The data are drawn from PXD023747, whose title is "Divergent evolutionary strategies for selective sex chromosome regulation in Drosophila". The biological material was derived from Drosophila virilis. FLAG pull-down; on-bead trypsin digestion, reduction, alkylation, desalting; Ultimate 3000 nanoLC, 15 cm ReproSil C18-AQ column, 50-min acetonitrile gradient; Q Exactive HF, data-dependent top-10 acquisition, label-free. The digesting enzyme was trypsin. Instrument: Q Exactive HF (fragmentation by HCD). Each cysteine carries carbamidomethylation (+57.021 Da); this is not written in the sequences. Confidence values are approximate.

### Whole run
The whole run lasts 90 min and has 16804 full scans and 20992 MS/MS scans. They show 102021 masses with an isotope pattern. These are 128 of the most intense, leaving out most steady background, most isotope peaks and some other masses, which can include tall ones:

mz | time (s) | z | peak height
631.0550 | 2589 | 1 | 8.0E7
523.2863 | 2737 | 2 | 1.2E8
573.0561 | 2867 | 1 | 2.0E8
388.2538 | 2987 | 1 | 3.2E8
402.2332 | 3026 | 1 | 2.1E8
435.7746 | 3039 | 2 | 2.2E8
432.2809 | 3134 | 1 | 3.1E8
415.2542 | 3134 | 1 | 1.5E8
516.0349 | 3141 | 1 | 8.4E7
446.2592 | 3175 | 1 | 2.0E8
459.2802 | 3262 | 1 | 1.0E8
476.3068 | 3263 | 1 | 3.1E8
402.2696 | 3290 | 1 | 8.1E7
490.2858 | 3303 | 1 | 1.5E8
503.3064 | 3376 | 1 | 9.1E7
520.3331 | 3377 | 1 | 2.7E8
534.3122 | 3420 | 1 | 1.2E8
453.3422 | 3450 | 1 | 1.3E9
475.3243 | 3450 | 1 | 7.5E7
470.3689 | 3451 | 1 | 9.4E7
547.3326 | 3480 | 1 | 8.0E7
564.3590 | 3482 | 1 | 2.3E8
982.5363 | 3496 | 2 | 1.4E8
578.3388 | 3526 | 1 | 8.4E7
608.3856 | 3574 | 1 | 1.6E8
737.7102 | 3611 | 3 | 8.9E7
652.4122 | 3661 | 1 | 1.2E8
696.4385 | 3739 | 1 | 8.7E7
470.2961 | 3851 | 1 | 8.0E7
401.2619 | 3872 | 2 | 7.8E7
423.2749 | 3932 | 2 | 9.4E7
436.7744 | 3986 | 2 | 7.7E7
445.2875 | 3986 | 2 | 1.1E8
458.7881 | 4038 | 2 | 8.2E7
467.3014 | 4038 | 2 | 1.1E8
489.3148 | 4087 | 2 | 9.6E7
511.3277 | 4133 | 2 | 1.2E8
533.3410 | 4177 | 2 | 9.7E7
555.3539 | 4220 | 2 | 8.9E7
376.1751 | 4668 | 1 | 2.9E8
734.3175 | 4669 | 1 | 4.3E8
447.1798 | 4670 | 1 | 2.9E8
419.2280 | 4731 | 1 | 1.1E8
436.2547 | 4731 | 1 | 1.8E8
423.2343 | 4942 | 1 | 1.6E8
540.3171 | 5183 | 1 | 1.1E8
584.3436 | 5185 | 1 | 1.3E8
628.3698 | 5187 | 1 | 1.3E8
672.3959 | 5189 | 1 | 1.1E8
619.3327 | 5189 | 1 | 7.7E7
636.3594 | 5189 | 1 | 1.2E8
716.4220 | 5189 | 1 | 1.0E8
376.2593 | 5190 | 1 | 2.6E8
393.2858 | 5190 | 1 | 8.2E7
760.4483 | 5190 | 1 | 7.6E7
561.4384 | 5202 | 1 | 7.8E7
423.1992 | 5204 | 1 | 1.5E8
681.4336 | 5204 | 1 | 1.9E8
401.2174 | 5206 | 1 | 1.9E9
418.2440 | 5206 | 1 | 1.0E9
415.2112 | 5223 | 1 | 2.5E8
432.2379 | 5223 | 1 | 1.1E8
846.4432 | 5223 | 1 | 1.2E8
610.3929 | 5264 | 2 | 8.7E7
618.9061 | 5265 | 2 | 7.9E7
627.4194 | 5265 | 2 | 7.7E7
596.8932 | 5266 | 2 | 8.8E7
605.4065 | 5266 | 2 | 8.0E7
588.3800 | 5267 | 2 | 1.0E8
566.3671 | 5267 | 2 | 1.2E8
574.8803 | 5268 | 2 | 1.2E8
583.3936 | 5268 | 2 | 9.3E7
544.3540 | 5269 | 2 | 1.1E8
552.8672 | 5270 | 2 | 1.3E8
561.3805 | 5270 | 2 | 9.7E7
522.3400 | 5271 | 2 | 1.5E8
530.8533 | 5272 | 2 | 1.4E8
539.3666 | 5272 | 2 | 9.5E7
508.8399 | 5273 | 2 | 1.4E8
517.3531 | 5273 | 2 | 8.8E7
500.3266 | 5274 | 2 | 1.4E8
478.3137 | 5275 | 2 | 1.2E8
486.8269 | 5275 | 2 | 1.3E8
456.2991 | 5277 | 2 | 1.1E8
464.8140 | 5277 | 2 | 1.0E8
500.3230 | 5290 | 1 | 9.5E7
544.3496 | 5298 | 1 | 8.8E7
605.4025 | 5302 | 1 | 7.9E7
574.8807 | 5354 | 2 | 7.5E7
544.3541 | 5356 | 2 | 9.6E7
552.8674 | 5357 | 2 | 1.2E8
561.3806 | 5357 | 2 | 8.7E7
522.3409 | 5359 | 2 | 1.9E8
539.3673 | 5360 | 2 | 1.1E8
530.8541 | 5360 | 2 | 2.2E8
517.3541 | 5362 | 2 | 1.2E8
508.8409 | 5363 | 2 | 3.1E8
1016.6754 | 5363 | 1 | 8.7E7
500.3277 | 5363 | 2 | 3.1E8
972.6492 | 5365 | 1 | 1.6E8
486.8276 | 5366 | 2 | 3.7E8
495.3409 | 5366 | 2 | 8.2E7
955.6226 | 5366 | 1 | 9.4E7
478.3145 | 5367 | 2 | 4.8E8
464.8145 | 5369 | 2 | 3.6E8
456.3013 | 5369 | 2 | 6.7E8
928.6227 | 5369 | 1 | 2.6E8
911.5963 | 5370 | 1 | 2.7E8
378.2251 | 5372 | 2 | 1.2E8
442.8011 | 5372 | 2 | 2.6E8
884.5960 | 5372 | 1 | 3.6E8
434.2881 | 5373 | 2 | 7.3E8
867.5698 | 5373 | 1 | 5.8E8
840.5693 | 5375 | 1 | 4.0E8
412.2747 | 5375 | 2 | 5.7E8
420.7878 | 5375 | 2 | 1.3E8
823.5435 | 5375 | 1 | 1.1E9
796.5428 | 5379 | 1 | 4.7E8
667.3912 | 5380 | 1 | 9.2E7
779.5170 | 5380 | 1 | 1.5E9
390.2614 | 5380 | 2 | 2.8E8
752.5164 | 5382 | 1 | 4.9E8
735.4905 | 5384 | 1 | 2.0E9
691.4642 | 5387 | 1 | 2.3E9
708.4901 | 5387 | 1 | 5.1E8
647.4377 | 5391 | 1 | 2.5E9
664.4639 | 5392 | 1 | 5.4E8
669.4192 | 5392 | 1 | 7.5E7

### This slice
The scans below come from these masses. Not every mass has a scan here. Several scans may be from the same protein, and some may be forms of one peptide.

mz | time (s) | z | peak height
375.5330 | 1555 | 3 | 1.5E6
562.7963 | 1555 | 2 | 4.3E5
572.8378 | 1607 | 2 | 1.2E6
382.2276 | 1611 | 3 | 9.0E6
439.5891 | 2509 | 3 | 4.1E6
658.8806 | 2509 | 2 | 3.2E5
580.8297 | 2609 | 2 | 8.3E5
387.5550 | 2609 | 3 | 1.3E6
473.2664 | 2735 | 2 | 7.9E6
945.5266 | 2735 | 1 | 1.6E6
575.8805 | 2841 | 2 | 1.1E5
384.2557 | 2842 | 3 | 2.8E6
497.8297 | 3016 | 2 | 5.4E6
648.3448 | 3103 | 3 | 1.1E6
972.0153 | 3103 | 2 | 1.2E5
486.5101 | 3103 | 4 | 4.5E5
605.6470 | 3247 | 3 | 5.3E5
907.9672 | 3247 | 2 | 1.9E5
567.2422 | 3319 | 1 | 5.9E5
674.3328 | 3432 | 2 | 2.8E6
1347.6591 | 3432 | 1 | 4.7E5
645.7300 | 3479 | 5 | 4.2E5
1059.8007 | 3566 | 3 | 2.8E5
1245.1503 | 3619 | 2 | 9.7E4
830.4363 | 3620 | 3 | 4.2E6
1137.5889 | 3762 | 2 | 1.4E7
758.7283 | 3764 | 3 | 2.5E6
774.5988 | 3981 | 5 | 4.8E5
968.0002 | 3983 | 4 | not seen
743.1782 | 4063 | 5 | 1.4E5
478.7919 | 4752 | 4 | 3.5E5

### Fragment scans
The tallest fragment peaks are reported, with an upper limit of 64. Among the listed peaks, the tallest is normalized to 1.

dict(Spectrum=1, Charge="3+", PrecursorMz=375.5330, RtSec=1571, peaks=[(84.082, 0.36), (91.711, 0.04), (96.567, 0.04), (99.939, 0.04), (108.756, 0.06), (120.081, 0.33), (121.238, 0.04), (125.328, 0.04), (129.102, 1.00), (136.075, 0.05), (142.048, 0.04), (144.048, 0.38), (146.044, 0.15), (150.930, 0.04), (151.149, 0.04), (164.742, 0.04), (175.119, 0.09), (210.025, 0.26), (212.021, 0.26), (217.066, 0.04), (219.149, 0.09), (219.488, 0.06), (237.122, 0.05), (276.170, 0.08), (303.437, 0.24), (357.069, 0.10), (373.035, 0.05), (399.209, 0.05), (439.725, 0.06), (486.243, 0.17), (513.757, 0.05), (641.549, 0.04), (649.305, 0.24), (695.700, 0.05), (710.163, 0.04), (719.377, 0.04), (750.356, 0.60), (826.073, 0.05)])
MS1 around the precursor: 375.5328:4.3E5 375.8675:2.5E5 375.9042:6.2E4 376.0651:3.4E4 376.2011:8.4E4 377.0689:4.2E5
Top candidate: VFKTYSSHR
Match confidence: 0.98
Alternatives: n/a
Source protein: Uncharacterized protein, isoform A (Dvir\GJ14769, B4MEJ1)
Peak identities:
* 84.08 = imm(K-NH3)
* 120.08 = imm(F)
* 136.08 = imm(Y)
* 175.12 = y1
* 219.15 = a2
* 399.21 = y3
* 439.73 = y7(2+)
* 486.24 = y4
* 649.31 = y5
* 750.36 = y6

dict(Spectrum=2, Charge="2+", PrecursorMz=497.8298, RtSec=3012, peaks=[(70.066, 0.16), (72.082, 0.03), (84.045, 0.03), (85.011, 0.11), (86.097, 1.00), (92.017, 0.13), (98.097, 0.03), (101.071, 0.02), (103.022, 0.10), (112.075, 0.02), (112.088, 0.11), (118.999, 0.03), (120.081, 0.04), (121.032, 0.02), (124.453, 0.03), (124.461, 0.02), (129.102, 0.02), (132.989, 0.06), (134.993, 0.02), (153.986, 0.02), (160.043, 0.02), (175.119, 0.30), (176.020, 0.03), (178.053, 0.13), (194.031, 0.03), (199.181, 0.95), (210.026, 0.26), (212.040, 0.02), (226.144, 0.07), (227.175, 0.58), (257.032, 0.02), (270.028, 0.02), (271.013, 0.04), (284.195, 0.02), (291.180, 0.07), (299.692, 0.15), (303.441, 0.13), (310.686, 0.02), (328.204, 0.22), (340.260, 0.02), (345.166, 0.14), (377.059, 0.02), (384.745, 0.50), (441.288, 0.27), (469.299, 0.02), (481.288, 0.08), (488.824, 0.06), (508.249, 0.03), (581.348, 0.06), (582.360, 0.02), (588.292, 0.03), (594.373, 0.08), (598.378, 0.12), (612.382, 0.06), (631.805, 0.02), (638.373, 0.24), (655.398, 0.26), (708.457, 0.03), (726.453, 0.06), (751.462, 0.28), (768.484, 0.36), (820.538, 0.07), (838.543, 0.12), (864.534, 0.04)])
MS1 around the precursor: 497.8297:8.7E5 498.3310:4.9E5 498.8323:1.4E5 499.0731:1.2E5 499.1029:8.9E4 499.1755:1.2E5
Top candidate: IILGPGLRR
Match confidence: 0.75
Alternatives: none of these 0.25
Source protein: Exosome complex component RRP40 (Dvir\GJ22758, B4LVK2), if the peptide is right
Peak identities:
* 70.07 = imm(P)
* 86.10 = imm(L/I)
* 112.09 = imm(R-NH3)
* 175.12 = y1
* 199.18 = a2
* 227.18 = b2
* 284.20 = int. ILG
* 291.18 = y5-NH3(2+)
* 299.69 = y5(2+)
* 328.20 = y6(2+)
* 340.26 = b3
* 384.75 = y7(2+)
* 441.29 = y8(2+)
* 488.82 = precursor-H2O(2+)
* 581.35 = y5-NH3
* 598.38 = y5
* 638.37 = y6-NH3
* 655.40 = y6
* 751.46 = y7-NH3
* 768.48 = y7
* 820.54 = b8
* 864.53 = y8-NH3

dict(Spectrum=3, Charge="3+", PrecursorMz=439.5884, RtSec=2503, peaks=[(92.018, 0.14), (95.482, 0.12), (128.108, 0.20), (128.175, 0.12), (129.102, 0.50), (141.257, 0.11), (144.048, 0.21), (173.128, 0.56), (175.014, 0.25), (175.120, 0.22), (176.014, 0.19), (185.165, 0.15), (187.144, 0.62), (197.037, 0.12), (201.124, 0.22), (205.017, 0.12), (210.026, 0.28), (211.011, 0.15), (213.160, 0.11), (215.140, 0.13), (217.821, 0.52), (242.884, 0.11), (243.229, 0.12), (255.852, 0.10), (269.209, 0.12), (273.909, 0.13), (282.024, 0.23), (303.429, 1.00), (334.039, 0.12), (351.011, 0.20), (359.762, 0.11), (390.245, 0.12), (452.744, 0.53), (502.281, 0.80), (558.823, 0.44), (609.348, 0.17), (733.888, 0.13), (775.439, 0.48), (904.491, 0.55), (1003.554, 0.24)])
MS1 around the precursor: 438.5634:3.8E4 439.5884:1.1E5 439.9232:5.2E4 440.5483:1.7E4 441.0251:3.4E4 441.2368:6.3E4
Top candidate: VTIVEDAAKSKR
Match confidence: 0.99
Alternatives: n/a
Source protein: Exosome complex component RRP40 (Dvir\GJ22758, B4LVK2)
Peak identities:
* 173.13 = a2
* 175.12 = y1
* 185.17 = int. IV-CO
* 187.14 = int. TI-CO
* 201.12 = b2
* 213.16 = int. IV
* 215.14 = int. TI
* 390.25 = y3
* 452.74 = y8(2+)
* 502.28 = y9(2+)
* 558.82 = y10(2+)
* 609.35 = y11(2+)
* 775.44 = y7
* 904.49 = y8
* 1003.55 = y9

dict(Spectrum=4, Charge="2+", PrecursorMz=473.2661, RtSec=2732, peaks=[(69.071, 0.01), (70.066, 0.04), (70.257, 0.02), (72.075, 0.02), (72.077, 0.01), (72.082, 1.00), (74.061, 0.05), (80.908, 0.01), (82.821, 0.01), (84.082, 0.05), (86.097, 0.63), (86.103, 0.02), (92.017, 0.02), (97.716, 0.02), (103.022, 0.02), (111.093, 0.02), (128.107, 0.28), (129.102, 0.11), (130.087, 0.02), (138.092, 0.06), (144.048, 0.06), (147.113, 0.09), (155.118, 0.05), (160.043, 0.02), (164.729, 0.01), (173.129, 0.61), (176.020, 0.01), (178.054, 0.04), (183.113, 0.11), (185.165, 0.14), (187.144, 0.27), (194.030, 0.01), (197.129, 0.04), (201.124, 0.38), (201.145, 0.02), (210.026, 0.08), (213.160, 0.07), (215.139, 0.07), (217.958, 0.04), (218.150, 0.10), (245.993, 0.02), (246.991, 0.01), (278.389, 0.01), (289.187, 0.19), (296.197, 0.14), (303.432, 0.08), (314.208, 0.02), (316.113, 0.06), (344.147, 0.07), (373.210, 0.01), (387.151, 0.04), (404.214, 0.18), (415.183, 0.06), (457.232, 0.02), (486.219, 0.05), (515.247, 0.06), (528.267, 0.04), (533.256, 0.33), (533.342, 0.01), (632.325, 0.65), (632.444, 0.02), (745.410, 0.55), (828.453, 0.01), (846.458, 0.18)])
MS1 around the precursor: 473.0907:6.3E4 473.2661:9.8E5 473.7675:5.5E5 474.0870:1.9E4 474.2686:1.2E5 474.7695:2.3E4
Against scan 3, the neutral mass is about 371.23 Da lighter. Recurring here: scan 3's b2. Moved by the same mass, divided by the ion's charge: scan 3's y7 to 404.21 (y4 here), y8 to 533.26 (y5 here), y9 to 632.33 (y6 here), y10(2+) to 373.21 (y7(2+) here).
Top candidate: VTIVEDAAK
Match confidence: 0.99
Alternatives: n/a
Source protein: Exosome complex component RRP40 (Dvir\GJ22758, B4LVK2)
Peak identities:
* 72.08 = imm(V)
* 74.06 = imm(T)
* 84.08 = imm(K-NH3)
* 86.10 = imm(L/I)
* 129.10 = y1-H2O
* 130.09 = y1-NH3
* 147.11 = y1
* 173.13 = a2
* 183.11 = b2-H2O
* 185.17 = int. IV-CO
* 187.14 = int. TI-CO
* 197.13 = int. TI-H2O
* 201.12 = b2
* 213.16 = int. IV
* 215.14 = int. TI
* 218.15 = y2
* 289.19 = y3
* 296.20 = b3-H2O
* 314.21 = b3
* 316.11 = int. EDA
* 344.15 = int. VED
* 373.21 = y7(2+)
* 387.15 = int. EDAA
* 404.21 = y4
* 415.18 = int. VEDA
* 457.23 = int. IVED
* 515.25 = y5-H2O
* 533.26 = y5
* 632.33 = y6
* 745.41 = y7
* 828.45 = y8-H2O
* 846.46 = y8

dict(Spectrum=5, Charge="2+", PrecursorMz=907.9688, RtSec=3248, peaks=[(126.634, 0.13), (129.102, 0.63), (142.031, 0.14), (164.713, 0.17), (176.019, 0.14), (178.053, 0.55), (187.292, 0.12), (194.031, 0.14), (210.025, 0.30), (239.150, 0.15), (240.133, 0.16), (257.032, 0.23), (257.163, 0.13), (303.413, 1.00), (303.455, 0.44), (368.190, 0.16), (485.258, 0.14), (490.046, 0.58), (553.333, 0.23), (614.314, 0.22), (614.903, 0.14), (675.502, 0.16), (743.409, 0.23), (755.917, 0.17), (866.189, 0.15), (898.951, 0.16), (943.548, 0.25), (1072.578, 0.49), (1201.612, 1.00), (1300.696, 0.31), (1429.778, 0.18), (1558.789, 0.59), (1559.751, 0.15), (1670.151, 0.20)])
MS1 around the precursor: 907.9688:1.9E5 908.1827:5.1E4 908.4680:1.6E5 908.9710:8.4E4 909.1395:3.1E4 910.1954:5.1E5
Top candidate: KQEEVEETVNNLVQR
Match confidence: 0.90
Alternatives: n/a
Source protein: Uncharacterized protein, isoform A (Dvir\GJ14769, B4MEJ1)
Peak identities:
* 239.15 = b2-H2O
* 240.13 = b2-NH3
* 257.16 = b2
* 368.19 = b3-H2O
* 614.31 = b5
* 743.41 = y6
* 898.95 = precursor-H2O(2+)
* 943.55 = y8
* 1072.58 = y9
* 1201.61 = y10
* 1300.70 = y11
* 1558.79 = y13

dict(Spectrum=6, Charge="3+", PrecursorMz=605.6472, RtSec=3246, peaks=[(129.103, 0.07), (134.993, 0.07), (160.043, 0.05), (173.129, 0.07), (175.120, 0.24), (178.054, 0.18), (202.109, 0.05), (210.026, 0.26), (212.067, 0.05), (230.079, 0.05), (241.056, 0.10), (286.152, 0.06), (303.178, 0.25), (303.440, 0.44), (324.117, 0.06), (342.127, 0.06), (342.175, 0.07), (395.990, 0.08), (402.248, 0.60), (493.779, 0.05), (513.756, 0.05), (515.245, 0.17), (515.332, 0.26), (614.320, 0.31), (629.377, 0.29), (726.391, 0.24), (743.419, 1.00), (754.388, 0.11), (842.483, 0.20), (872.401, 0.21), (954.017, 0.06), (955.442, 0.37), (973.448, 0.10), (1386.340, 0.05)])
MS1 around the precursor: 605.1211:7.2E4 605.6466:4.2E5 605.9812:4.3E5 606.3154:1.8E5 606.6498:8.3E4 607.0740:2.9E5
Top candidate: KQEEVEETVNNLVQR
Match confidence: 0.99
Alternatives: n/a
Source protein: Uncharacterized protein, isoform A (Dvir\GJ14769, B4MEJ1)
Peak identities:
* 175.12 = y1
* 286.15 = y2-NH3
* 303.18 = y2
* 402.25 = y3
* 515.25 = b4
* 515.33 = y4
* 614.32 = b5
* 629.38 = y5
* 726.39 = y6-NH3
* 743.42 = y6
* 842.48 = y7
* 872.40 = b7
* 955.44 = b8-H2O
* 973.45 = b8

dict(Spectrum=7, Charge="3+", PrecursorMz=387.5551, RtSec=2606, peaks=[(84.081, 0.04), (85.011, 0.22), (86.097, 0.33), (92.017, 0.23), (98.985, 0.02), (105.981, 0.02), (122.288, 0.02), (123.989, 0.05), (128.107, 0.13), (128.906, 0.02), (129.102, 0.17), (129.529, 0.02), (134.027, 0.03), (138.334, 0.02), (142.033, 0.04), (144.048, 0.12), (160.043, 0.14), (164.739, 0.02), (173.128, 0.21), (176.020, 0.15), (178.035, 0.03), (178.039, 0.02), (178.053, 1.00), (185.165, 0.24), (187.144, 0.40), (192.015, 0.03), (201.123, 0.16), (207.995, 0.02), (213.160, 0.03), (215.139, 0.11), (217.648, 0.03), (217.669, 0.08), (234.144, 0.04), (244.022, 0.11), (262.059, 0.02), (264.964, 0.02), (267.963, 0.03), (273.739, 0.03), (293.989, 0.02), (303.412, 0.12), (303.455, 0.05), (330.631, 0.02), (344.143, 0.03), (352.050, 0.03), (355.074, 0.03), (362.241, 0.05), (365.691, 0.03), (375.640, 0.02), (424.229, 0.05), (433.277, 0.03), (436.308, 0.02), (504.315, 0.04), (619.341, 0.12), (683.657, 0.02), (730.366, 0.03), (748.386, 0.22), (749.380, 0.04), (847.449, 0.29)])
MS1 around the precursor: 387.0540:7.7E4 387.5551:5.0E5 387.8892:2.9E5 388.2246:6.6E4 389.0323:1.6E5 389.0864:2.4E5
Compared with scan 3, this peptide measures about 156.10 Da lighter. The peaks in common include scan 3's b2. Shifted by that mass, divided by the ion's charge: scan 3's y3 to 234.14 (y2 here), y7 to 619.34 (y6 here), y8 to 748.39 (y7 here), y9 to 847.45 (y8 here), y9(2+) to 424.23 (y8(2+) here).
Top candidate: VTIVEDAAKSK
Match confidence: 0.99
Alternatives: n/a
Source protein: Exosome complex component RRP40 (Dvir\GJ22758, B4LVK2)
Peak identities:
* 84.08 = imm(K-NH3)
* 86.10 = imm(L/I)
* 129.10 = y1-H2O
* 173.13 = a2
* 201.12 = b2
* 234.14 = y2
* 344.14 = int. VED
* 362.24 = y3
* 365.69 = y7-H2O(2+)
* 424.23 = y8(2+)
* 433.28 = y4
* 504.32 = y5
* 619.34 = y6
* 730.37 = y7-H2O
* 748.39 = y7
* 847.45 = y8

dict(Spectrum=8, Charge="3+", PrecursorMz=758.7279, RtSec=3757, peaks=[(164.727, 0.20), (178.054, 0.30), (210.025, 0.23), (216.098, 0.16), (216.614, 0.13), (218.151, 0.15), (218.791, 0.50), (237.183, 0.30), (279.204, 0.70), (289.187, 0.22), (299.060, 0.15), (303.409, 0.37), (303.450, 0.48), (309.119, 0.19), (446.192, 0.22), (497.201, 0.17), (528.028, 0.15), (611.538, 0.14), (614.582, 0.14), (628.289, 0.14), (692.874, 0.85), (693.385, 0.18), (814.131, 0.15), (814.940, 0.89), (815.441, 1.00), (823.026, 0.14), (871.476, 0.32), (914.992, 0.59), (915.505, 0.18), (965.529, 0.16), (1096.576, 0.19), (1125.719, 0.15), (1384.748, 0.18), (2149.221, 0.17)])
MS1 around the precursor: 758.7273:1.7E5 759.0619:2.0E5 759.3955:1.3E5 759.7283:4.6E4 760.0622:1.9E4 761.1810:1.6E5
Top candidate: [Acetyl]-STNTSIIMPGERVTIVEDAAK
Match confidence: 0.90
Alternatives: n/a
Source protein: Exosome complex component RRP40 (Dvir\GJ22758, B4LVK2)
Peak identities:
* 218.15 = y2
* 289.19 = y3
* 446.19 = b4
* 628.29 = b6-H2O
* 692.87 = y13(2+)
* 814.94 = y15(2+)
* 815.44 = y15(2+) iso1
* 871.48 = b16(2+)
* 914.99 = y17(2+)
* 965.53 = y18(2+)
* 1384.75 = y13

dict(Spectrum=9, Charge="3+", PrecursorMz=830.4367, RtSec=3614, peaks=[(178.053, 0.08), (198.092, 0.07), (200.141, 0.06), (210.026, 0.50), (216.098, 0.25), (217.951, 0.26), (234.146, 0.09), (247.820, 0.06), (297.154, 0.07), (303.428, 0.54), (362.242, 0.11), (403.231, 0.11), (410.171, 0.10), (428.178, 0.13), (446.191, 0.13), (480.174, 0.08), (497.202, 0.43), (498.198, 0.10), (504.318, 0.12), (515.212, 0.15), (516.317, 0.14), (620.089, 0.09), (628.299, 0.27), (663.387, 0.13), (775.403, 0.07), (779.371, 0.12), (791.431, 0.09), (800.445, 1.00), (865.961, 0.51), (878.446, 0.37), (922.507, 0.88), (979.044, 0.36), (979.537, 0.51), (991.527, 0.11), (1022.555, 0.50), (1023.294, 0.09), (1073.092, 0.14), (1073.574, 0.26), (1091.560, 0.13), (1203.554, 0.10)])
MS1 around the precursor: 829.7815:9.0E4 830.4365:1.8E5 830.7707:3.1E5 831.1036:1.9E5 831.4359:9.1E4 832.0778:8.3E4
Compared with scan 8, this peptide measures about 215.13 Da heavier. The peaks in common include that scan's b4. Shifted by that mass, divided by the ion's charge: that scan's y3 to 504.32 (y5 here), y13(2+) to 800.45 (y15(2+) here), y15(2+) to 922.51 (y17(2+) here), y17(2+) to 1022.56 (y19(2+) here), y18(2+) to 1073.09 (y20(2+) here).
Top candidate: [Acetyl]-STNTSIIMPGERVTIVEDAAKSK
Match confidence: 0.90
Alternatives: n/a
Source protein: Exosome complex component RRP40 (Dvir\GJ22758, B4LVK2)
Peak identities:
* 200.14 = int. AK
* 216.10 = int. TN
* 234.15 = y2
* 362.24 = y3
* 428.18 = b4-H2O
* 446.19 = b4
* 504.32 = y5
* 515.21 = b5-H2O
* 628.30 = b6-H2O
* 791.43 = y15-H2O(2+)
* 800.45 = y15(2+)
* 865.96 = y16(2+)
* 922.51 = y17(2+)
* 979.04 = y18(2+)
* 979.54 = y18(2+) iso1
* 1022.56 = y19(2+)
* 1073.09 = y20(2+)

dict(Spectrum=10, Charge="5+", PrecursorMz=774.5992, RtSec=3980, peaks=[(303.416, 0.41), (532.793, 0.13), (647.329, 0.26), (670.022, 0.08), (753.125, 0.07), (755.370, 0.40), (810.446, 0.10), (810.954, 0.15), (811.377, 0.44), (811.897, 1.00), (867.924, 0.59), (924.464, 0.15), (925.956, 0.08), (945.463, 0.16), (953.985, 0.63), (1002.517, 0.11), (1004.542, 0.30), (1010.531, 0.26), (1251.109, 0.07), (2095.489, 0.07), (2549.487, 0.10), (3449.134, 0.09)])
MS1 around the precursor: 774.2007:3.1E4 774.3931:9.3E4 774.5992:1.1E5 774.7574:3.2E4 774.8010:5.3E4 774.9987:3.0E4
Top candidate: ASHHMEHTLKGSYAAILIGNLITDNDQYETIVRR with an M+2 precursor
Match confidence: 0.60
Alternatives: none of these 0.40
Source protein: Uncharacterized protein, isoform A (Dvir\GJ14769, B4MEJ1), if the peptide is right
Peak identities:
* 532.79 = y8(2+)
* 647.33 = y10(2+)
* 755.37 = y12(2+)
* 811.38 = b15(2+)
* 811.90 = y13(2+)
* 867.92 = b16(2+)
* 924.46 = b17(2+)
* 945.46 = y16-NH3(2+)
* 953.99 = y16(2+)
* 1010.53 = y17(2+)

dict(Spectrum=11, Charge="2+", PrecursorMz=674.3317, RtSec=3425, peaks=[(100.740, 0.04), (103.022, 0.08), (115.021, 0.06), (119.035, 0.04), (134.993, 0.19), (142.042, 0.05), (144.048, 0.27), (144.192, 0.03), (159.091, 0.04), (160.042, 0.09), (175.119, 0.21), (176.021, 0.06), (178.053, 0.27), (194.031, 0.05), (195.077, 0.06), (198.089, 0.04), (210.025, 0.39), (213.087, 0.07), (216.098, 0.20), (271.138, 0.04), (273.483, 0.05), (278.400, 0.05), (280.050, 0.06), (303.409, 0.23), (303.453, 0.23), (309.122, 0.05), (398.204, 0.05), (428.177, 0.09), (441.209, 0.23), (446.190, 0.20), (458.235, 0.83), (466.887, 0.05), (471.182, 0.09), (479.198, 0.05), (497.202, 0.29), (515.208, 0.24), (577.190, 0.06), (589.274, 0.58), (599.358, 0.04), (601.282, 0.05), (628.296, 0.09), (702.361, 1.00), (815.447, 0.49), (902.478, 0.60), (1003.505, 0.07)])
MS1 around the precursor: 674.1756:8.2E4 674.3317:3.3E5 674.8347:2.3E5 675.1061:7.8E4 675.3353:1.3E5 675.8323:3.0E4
Top candidate: [Acetyl]-STNTSIIMPGER
Match confidence: 0.99
Alternatives: n/a
Source protein: Exosome complex component RRP40 (Dvir\GJ22758, B4LVK2)
Peak identities:
* 175.12 = y1
* 198.09 = int. TN-H2O
* 213.09 = b2-H2O
* 216.10 = int. TN
* 428.18 = b4-H2O
* 441.21 = y4-NH3
* 446.19 = b4
* 458.24 = y4
* 515.21 = b5-H2O
* 589.27 = y5
* 628.30 = b6-H2O
* 702.36 = y6
* 815.45 = y7
* 902.48 = y8

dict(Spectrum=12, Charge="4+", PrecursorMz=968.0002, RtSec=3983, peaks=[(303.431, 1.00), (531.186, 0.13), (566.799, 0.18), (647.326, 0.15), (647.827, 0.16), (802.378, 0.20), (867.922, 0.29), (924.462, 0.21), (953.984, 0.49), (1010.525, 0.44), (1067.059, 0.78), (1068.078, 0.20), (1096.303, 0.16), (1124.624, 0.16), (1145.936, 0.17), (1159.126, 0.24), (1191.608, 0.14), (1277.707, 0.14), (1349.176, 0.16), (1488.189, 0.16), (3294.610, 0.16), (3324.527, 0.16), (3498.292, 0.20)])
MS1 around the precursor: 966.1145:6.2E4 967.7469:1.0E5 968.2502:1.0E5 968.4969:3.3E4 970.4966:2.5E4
Top candidate: ASHHMEHTLKGSYAAILIGNLITDNDQYETIVRR with an M+2 precursor
Match confidence: 0.60
Alternatives: none of these 0.40
Source protein: Uncharacterized protein, isoform A (Dvir\GJ14769, B4MEJ1), if the peptide is right
Peak identities:
* 647.33 = y10(2+)
* 647.83 = y10(2+) iso1
* 802.38 = b15-H2O(2+)
* 867.92 = b16(2+)
* 924.46 = b17(2+)
* 953.98 = y16(2+)
* 1010.53 = y17(2+)
* 1067.06 = y18(2+)
* 1159.13 = y20(2+)

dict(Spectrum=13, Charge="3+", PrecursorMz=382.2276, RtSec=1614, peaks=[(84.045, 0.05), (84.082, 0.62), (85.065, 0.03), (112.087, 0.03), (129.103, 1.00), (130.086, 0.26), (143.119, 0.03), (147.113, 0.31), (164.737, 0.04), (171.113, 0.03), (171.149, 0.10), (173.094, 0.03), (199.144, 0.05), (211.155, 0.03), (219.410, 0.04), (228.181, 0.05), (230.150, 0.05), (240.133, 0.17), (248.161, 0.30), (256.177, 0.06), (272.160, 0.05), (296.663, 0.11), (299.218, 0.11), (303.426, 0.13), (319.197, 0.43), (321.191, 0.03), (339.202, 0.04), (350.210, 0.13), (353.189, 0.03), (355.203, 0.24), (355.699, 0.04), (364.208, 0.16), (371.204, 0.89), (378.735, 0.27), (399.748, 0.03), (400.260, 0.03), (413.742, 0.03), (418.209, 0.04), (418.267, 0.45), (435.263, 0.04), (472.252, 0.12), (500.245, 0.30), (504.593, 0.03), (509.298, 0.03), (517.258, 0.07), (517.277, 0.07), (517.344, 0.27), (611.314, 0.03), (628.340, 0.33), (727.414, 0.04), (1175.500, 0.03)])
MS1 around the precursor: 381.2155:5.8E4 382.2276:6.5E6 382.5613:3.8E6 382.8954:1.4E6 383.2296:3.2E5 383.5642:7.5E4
Top candidate: RVDEKVVATK
Match confidence: 0.99
Alternatives: n/a
Source protein: Exosome complex component RRP40 (Dvir\GJ22758, B4LVK2)
Peak identities:
* 84.05 = imm(E-H2O)
* 84.08 = imm(K-NH3)
* 112.09 = imm(R-NH3)
* 129.10 = y1-H2O
* 130.09 = y1-NH3
* 143.12 = int. VA-CO
* 147.11 = y1
* 171.11 = int. VA
* 171.15 = int. VV-CO
* 173.09 = int. AT
* 199.14 = int. VV
* 228.18 = a2
* 230.15 = y2-H2O
* 248.16 = y2
* 256.18 = b2
* 272.16 = int. VAT
* 319.20 = y3
* 353.19 = b3-H2O
* 355.20 = b6-H2O(2+)
* 355.70 = b6-NH3(2+)
* 364.21 = b6(2+)
* 371.20 = b3
* 378.74 = y7-H2O(2+)
* 400.26 = y4-H2O
* 413.74 = b7(2+)
* 418.27 = y4
* 472.25 = a4
* 500.25 = b4
* 611.31 = b5-NH3
* 628.34 = b5
* 727.41 = b6

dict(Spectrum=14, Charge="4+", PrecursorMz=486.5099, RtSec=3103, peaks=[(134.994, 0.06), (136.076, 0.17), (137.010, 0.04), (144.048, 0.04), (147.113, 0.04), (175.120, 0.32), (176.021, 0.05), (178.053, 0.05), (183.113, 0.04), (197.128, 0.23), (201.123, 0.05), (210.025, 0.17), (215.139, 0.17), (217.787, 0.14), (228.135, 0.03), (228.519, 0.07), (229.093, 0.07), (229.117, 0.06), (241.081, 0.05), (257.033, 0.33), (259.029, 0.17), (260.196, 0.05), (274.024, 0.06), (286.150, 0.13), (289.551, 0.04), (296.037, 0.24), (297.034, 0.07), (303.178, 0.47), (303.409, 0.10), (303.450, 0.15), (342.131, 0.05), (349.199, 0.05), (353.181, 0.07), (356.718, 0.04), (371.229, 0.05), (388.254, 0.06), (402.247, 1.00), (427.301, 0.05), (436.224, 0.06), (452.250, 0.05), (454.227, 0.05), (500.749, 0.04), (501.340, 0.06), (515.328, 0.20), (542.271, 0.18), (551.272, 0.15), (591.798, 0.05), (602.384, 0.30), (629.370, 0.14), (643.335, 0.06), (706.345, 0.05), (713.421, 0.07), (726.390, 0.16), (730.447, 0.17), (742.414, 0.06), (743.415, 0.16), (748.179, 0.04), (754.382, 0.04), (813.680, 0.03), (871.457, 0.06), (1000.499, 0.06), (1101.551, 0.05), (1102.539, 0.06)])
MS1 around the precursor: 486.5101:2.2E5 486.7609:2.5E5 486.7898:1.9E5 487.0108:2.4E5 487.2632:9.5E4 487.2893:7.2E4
Relative to scan 6, this peptide measures about 128.09 Da heavier. The peaks in common include scan 6's y1, y2, y3, y4, y5 and y6. Moved by the same mass: that scan's b4 to 643.34 (b5 here), b5 to 742.41 (b6 here), b7 to 1000.50 (b8 here), b8 to 1101.55 (b9 here).
Top candidate: KKQEEVEETVNNLVQR
Match confidence: 0.99
Alternatives: n/a
Source protein: Uncharacterized protein, isoform A (Dvir\GJ14769, B4MEJ1)
Peak identities:
* 175.12 = y1
* 183.11 = int. TV-H2O
* 201.12 = int. TV
* 228.14 = int. NL
* 229.09 = int. NN
* 229.12 = int. EV
* 286.15 = y2-NH3
* 303.18 = y2
* 402.25 = y3
* 436.22 = b7(2+)
* 500.75 = b8(2+)
* 515.33 = y4
* 542.27 = b9-H2O(2+)
* 551.27 = b9(2+)
* 591.80 = b10-H2O(2+)
* 629.37 = y5
* 643.34 = b5
* 706.35 = b12-NH3(2+)
* 726.39 = y6-NH3
* 742.41 = b6
* 743.42 = y6
* 871.46 = b7
* 1000.50 = b8
* 1101.55 = b9

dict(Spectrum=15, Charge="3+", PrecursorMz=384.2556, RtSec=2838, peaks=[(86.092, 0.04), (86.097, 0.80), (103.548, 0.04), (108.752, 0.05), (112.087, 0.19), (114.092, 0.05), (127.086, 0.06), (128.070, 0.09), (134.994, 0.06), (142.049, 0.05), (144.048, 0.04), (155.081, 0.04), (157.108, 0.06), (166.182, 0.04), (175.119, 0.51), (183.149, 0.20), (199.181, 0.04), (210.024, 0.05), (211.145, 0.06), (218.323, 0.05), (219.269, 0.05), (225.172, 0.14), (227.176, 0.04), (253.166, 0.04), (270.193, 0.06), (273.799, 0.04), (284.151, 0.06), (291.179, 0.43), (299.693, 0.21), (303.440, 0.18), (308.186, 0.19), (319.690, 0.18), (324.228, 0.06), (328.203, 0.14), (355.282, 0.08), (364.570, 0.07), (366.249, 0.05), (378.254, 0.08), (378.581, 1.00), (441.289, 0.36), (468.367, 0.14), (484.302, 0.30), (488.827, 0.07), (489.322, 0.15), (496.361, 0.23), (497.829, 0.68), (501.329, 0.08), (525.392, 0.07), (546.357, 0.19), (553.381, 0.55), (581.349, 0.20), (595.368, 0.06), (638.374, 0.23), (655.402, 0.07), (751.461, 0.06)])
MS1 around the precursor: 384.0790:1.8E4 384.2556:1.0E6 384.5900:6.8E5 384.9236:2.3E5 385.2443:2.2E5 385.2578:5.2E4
Top candidate: RIILGPGLRR
Match confidence: 0.99
Alternatives: n/a
Source protein: Exosome complex component RRP40 (Dvir\GJ22758, B4LVK2)
Peak identities:
* 86.10 = imm(L/I)
* 112.09 = imm(R-NH3)
* 127.09 = b2-NH3(2+)
* 155.08 = int. GP
* 157.11 = y1-H2O
* 175.12 = y1
* 199.18 = int. II-CO
* 227.18 = int. II
* 253.17 = b2-NH3
* 270.19 = b2
* 291.18 = y5-NH3(2+)
* 299.69 = y5(2+)
* 319.69 = y6-NH3(2+)
* 328.20 = y6(2+)
* 355.28 = a3
* 366.25 = b3-NH3
* 378.25 = precursor-H2O(3+)
* 378.58 = precursor-NH3(3+)
* 441.29 = y8(2+)
* 468.37 = a4
* 484.30 = y4-NH3
* 488.83 = b9(2+)
* 489.32 = y9-NH3(2+)
* 496.36 = b4
* 497.83 = y9(2+)
* 501.33 = y4
* 553.38 = b5
* 581.35 = y5-NH3
* 638.37 = y6-NH3
* 655.40 = y6
* 751.46 = y7-NH3

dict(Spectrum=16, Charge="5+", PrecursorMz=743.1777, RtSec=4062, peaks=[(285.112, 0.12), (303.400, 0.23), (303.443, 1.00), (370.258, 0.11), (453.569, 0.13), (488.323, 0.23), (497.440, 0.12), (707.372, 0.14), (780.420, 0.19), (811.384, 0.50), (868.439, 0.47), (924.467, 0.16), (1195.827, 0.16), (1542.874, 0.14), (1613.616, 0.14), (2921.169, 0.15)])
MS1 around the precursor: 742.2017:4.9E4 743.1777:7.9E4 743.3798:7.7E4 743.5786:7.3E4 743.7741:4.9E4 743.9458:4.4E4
Top candidate: ASHHMEHTLKGSYAAILIGNLITDNDQYETIVR with an M+1 precursor
Match confidence: 0.45
Alternatives: ASHHMEHTLKGSYAAILIGN[Deamidated]LITDNDQYETIVR 0.05; none of these 0.50
Source protein: Uncharacterized protein, isoform A (Dvir\GJ14769, B4MEJ1), if the peptide is right
Peak identities under the best match:
* 488.32 = y4
* 780.42 = y6
* 811.38 = b15(2+)
* 924.47 = b17(2+)

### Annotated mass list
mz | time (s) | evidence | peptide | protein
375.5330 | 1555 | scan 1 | VFKTYSSHR | Uncharacterized protein, isoform A (B4MEJ1)
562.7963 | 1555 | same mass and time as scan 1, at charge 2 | VFKTYSSHR | Uncharacterized protein, isoform A (B4MEJ1)
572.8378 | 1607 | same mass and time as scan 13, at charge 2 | RVDEKVVATK | Exosome complex component RRP40 (B4LVK2)
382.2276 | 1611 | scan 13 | RVDEKVVATK | Exosome complex component RRP40 (B4LVK2)
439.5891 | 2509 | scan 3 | VTIVEDAAKSKR | Exosome complex component RRP40 (B4LVK2)
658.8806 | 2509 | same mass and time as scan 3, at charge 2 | VTIVEDAAKSKR | Exosome complex component RRP40 (B4LVK2)
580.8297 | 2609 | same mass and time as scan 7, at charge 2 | VTIVEDAAKSK | Exosome complex component RRP40 (B4LVK2)
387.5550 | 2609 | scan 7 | VTIVEDAAKSK | Exosome complex component RRP40 (B4LVK2)
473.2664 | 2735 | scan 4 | VTIVEDAAK | Exosome complex component RRP40 (B4LVK2)
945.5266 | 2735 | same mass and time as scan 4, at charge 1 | VTIVEDAAK | Exosome complex component RRP40 (B4LVK2)
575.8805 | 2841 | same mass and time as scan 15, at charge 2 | RIILGPGLRR | Exosome complex component RRP40 (B4LVK2)
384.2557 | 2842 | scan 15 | RIILGPGLRR | Exosome complex component RRP40 (B4LVK2)
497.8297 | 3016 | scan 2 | IILGPGLRR (uncertain) | Exosome complex component RRP40 (B4LVK2), if the peptide is right
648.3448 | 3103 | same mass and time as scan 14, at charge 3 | KKQEEVEETVNNLVQR | Uncharacterized protein, isoform A (B4MEJ1)
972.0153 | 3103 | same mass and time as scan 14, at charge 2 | KKQEEVEETVNNLVQR | Uncharacterized protein, isoform A (B4MEJ1)
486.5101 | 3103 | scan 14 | KKQEEVEETVNNLVQR | Uncharacterized protein, isoform A (B4MEJ1)
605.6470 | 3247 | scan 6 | KQEEVEETVNNLVQR | Uncharacterized protein, isoform A (B4MEJ1)
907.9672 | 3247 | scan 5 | KQEEVEETVNNLVQR | Uncharacterized protein, isoform A (B4MEJ1)
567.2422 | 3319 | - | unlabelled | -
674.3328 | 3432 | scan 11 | [Acetyl]-STNTSIIMPGER | Exosome complex component RRP40 (B4LVK2)
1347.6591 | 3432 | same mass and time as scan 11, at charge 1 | [Acetyl]-STNTSIIMPGER | Exosome complex component RRP40 (B4LVK2)
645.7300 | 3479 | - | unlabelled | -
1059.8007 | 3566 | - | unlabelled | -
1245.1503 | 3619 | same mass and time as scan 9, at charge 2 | [Acetyl]-STNTSIIMPGERVTIVEDAAKSK | Exosome complex component RRP40 (B4LVK2)
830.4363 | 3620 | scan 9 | [Acetyl]-STNTSIIMPGERVTIVEDAAKSK | Exosome complex component RRP40 (B4LVK2)
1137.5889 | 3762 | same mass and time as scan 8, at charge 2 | [Acetyl]-STNTSIIMPGERVTIVEDAAK | Exosome complex component RRP40 (B4LVK2)
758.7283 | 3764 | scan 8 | [Acetyl]-STNTSIIMPGERVTIVEDAAK | Exosome complex component RRP40 (B4LVK2)
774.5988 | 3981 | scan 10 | ASHHMEHTLKGSYAAILIGNLITDNDQYETIVRR with an M+2 precursor (uncertain) | Uncharacterized protein, isoform A (B4MEJ1), if the peptide is right
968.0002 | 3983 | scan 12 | ASHHMEHTLKGSYAAILIGNLITDNDQYETIVRR with an M+2 precursor (uncertain) | Uncharacterized protein, isoform A (B4MEJ1), if the peptide is right
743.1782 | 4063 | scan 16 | ASHHMEHTLKGSYAAILIGNLITDNDQYETIVR with an M+1 precursor (only a guess) | Uncharacterized protein, isoform A (B4MEJ1), if the peptide is right
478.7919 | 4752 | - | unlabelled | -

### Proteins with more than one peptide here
- Scans 1, 5, 6 and 14: 3 peptides of Uncharacterized protein, isoform A (Dvir\GJ14769, B4MEJ1). These scans cover residues 1652-1667 and 1852-1860 of its 1860 residues. Scans 10, 12 and 16 may belong here too.
- Scans 3, 4, 7, 8, 9, 11, 13 and 15: 8 peptides of Exosome complex component RRP40 (Dvir\GJ22758, B4LVK2). These scans cover residues 2-43 of its 232 residues. Scan 2 may belong here too.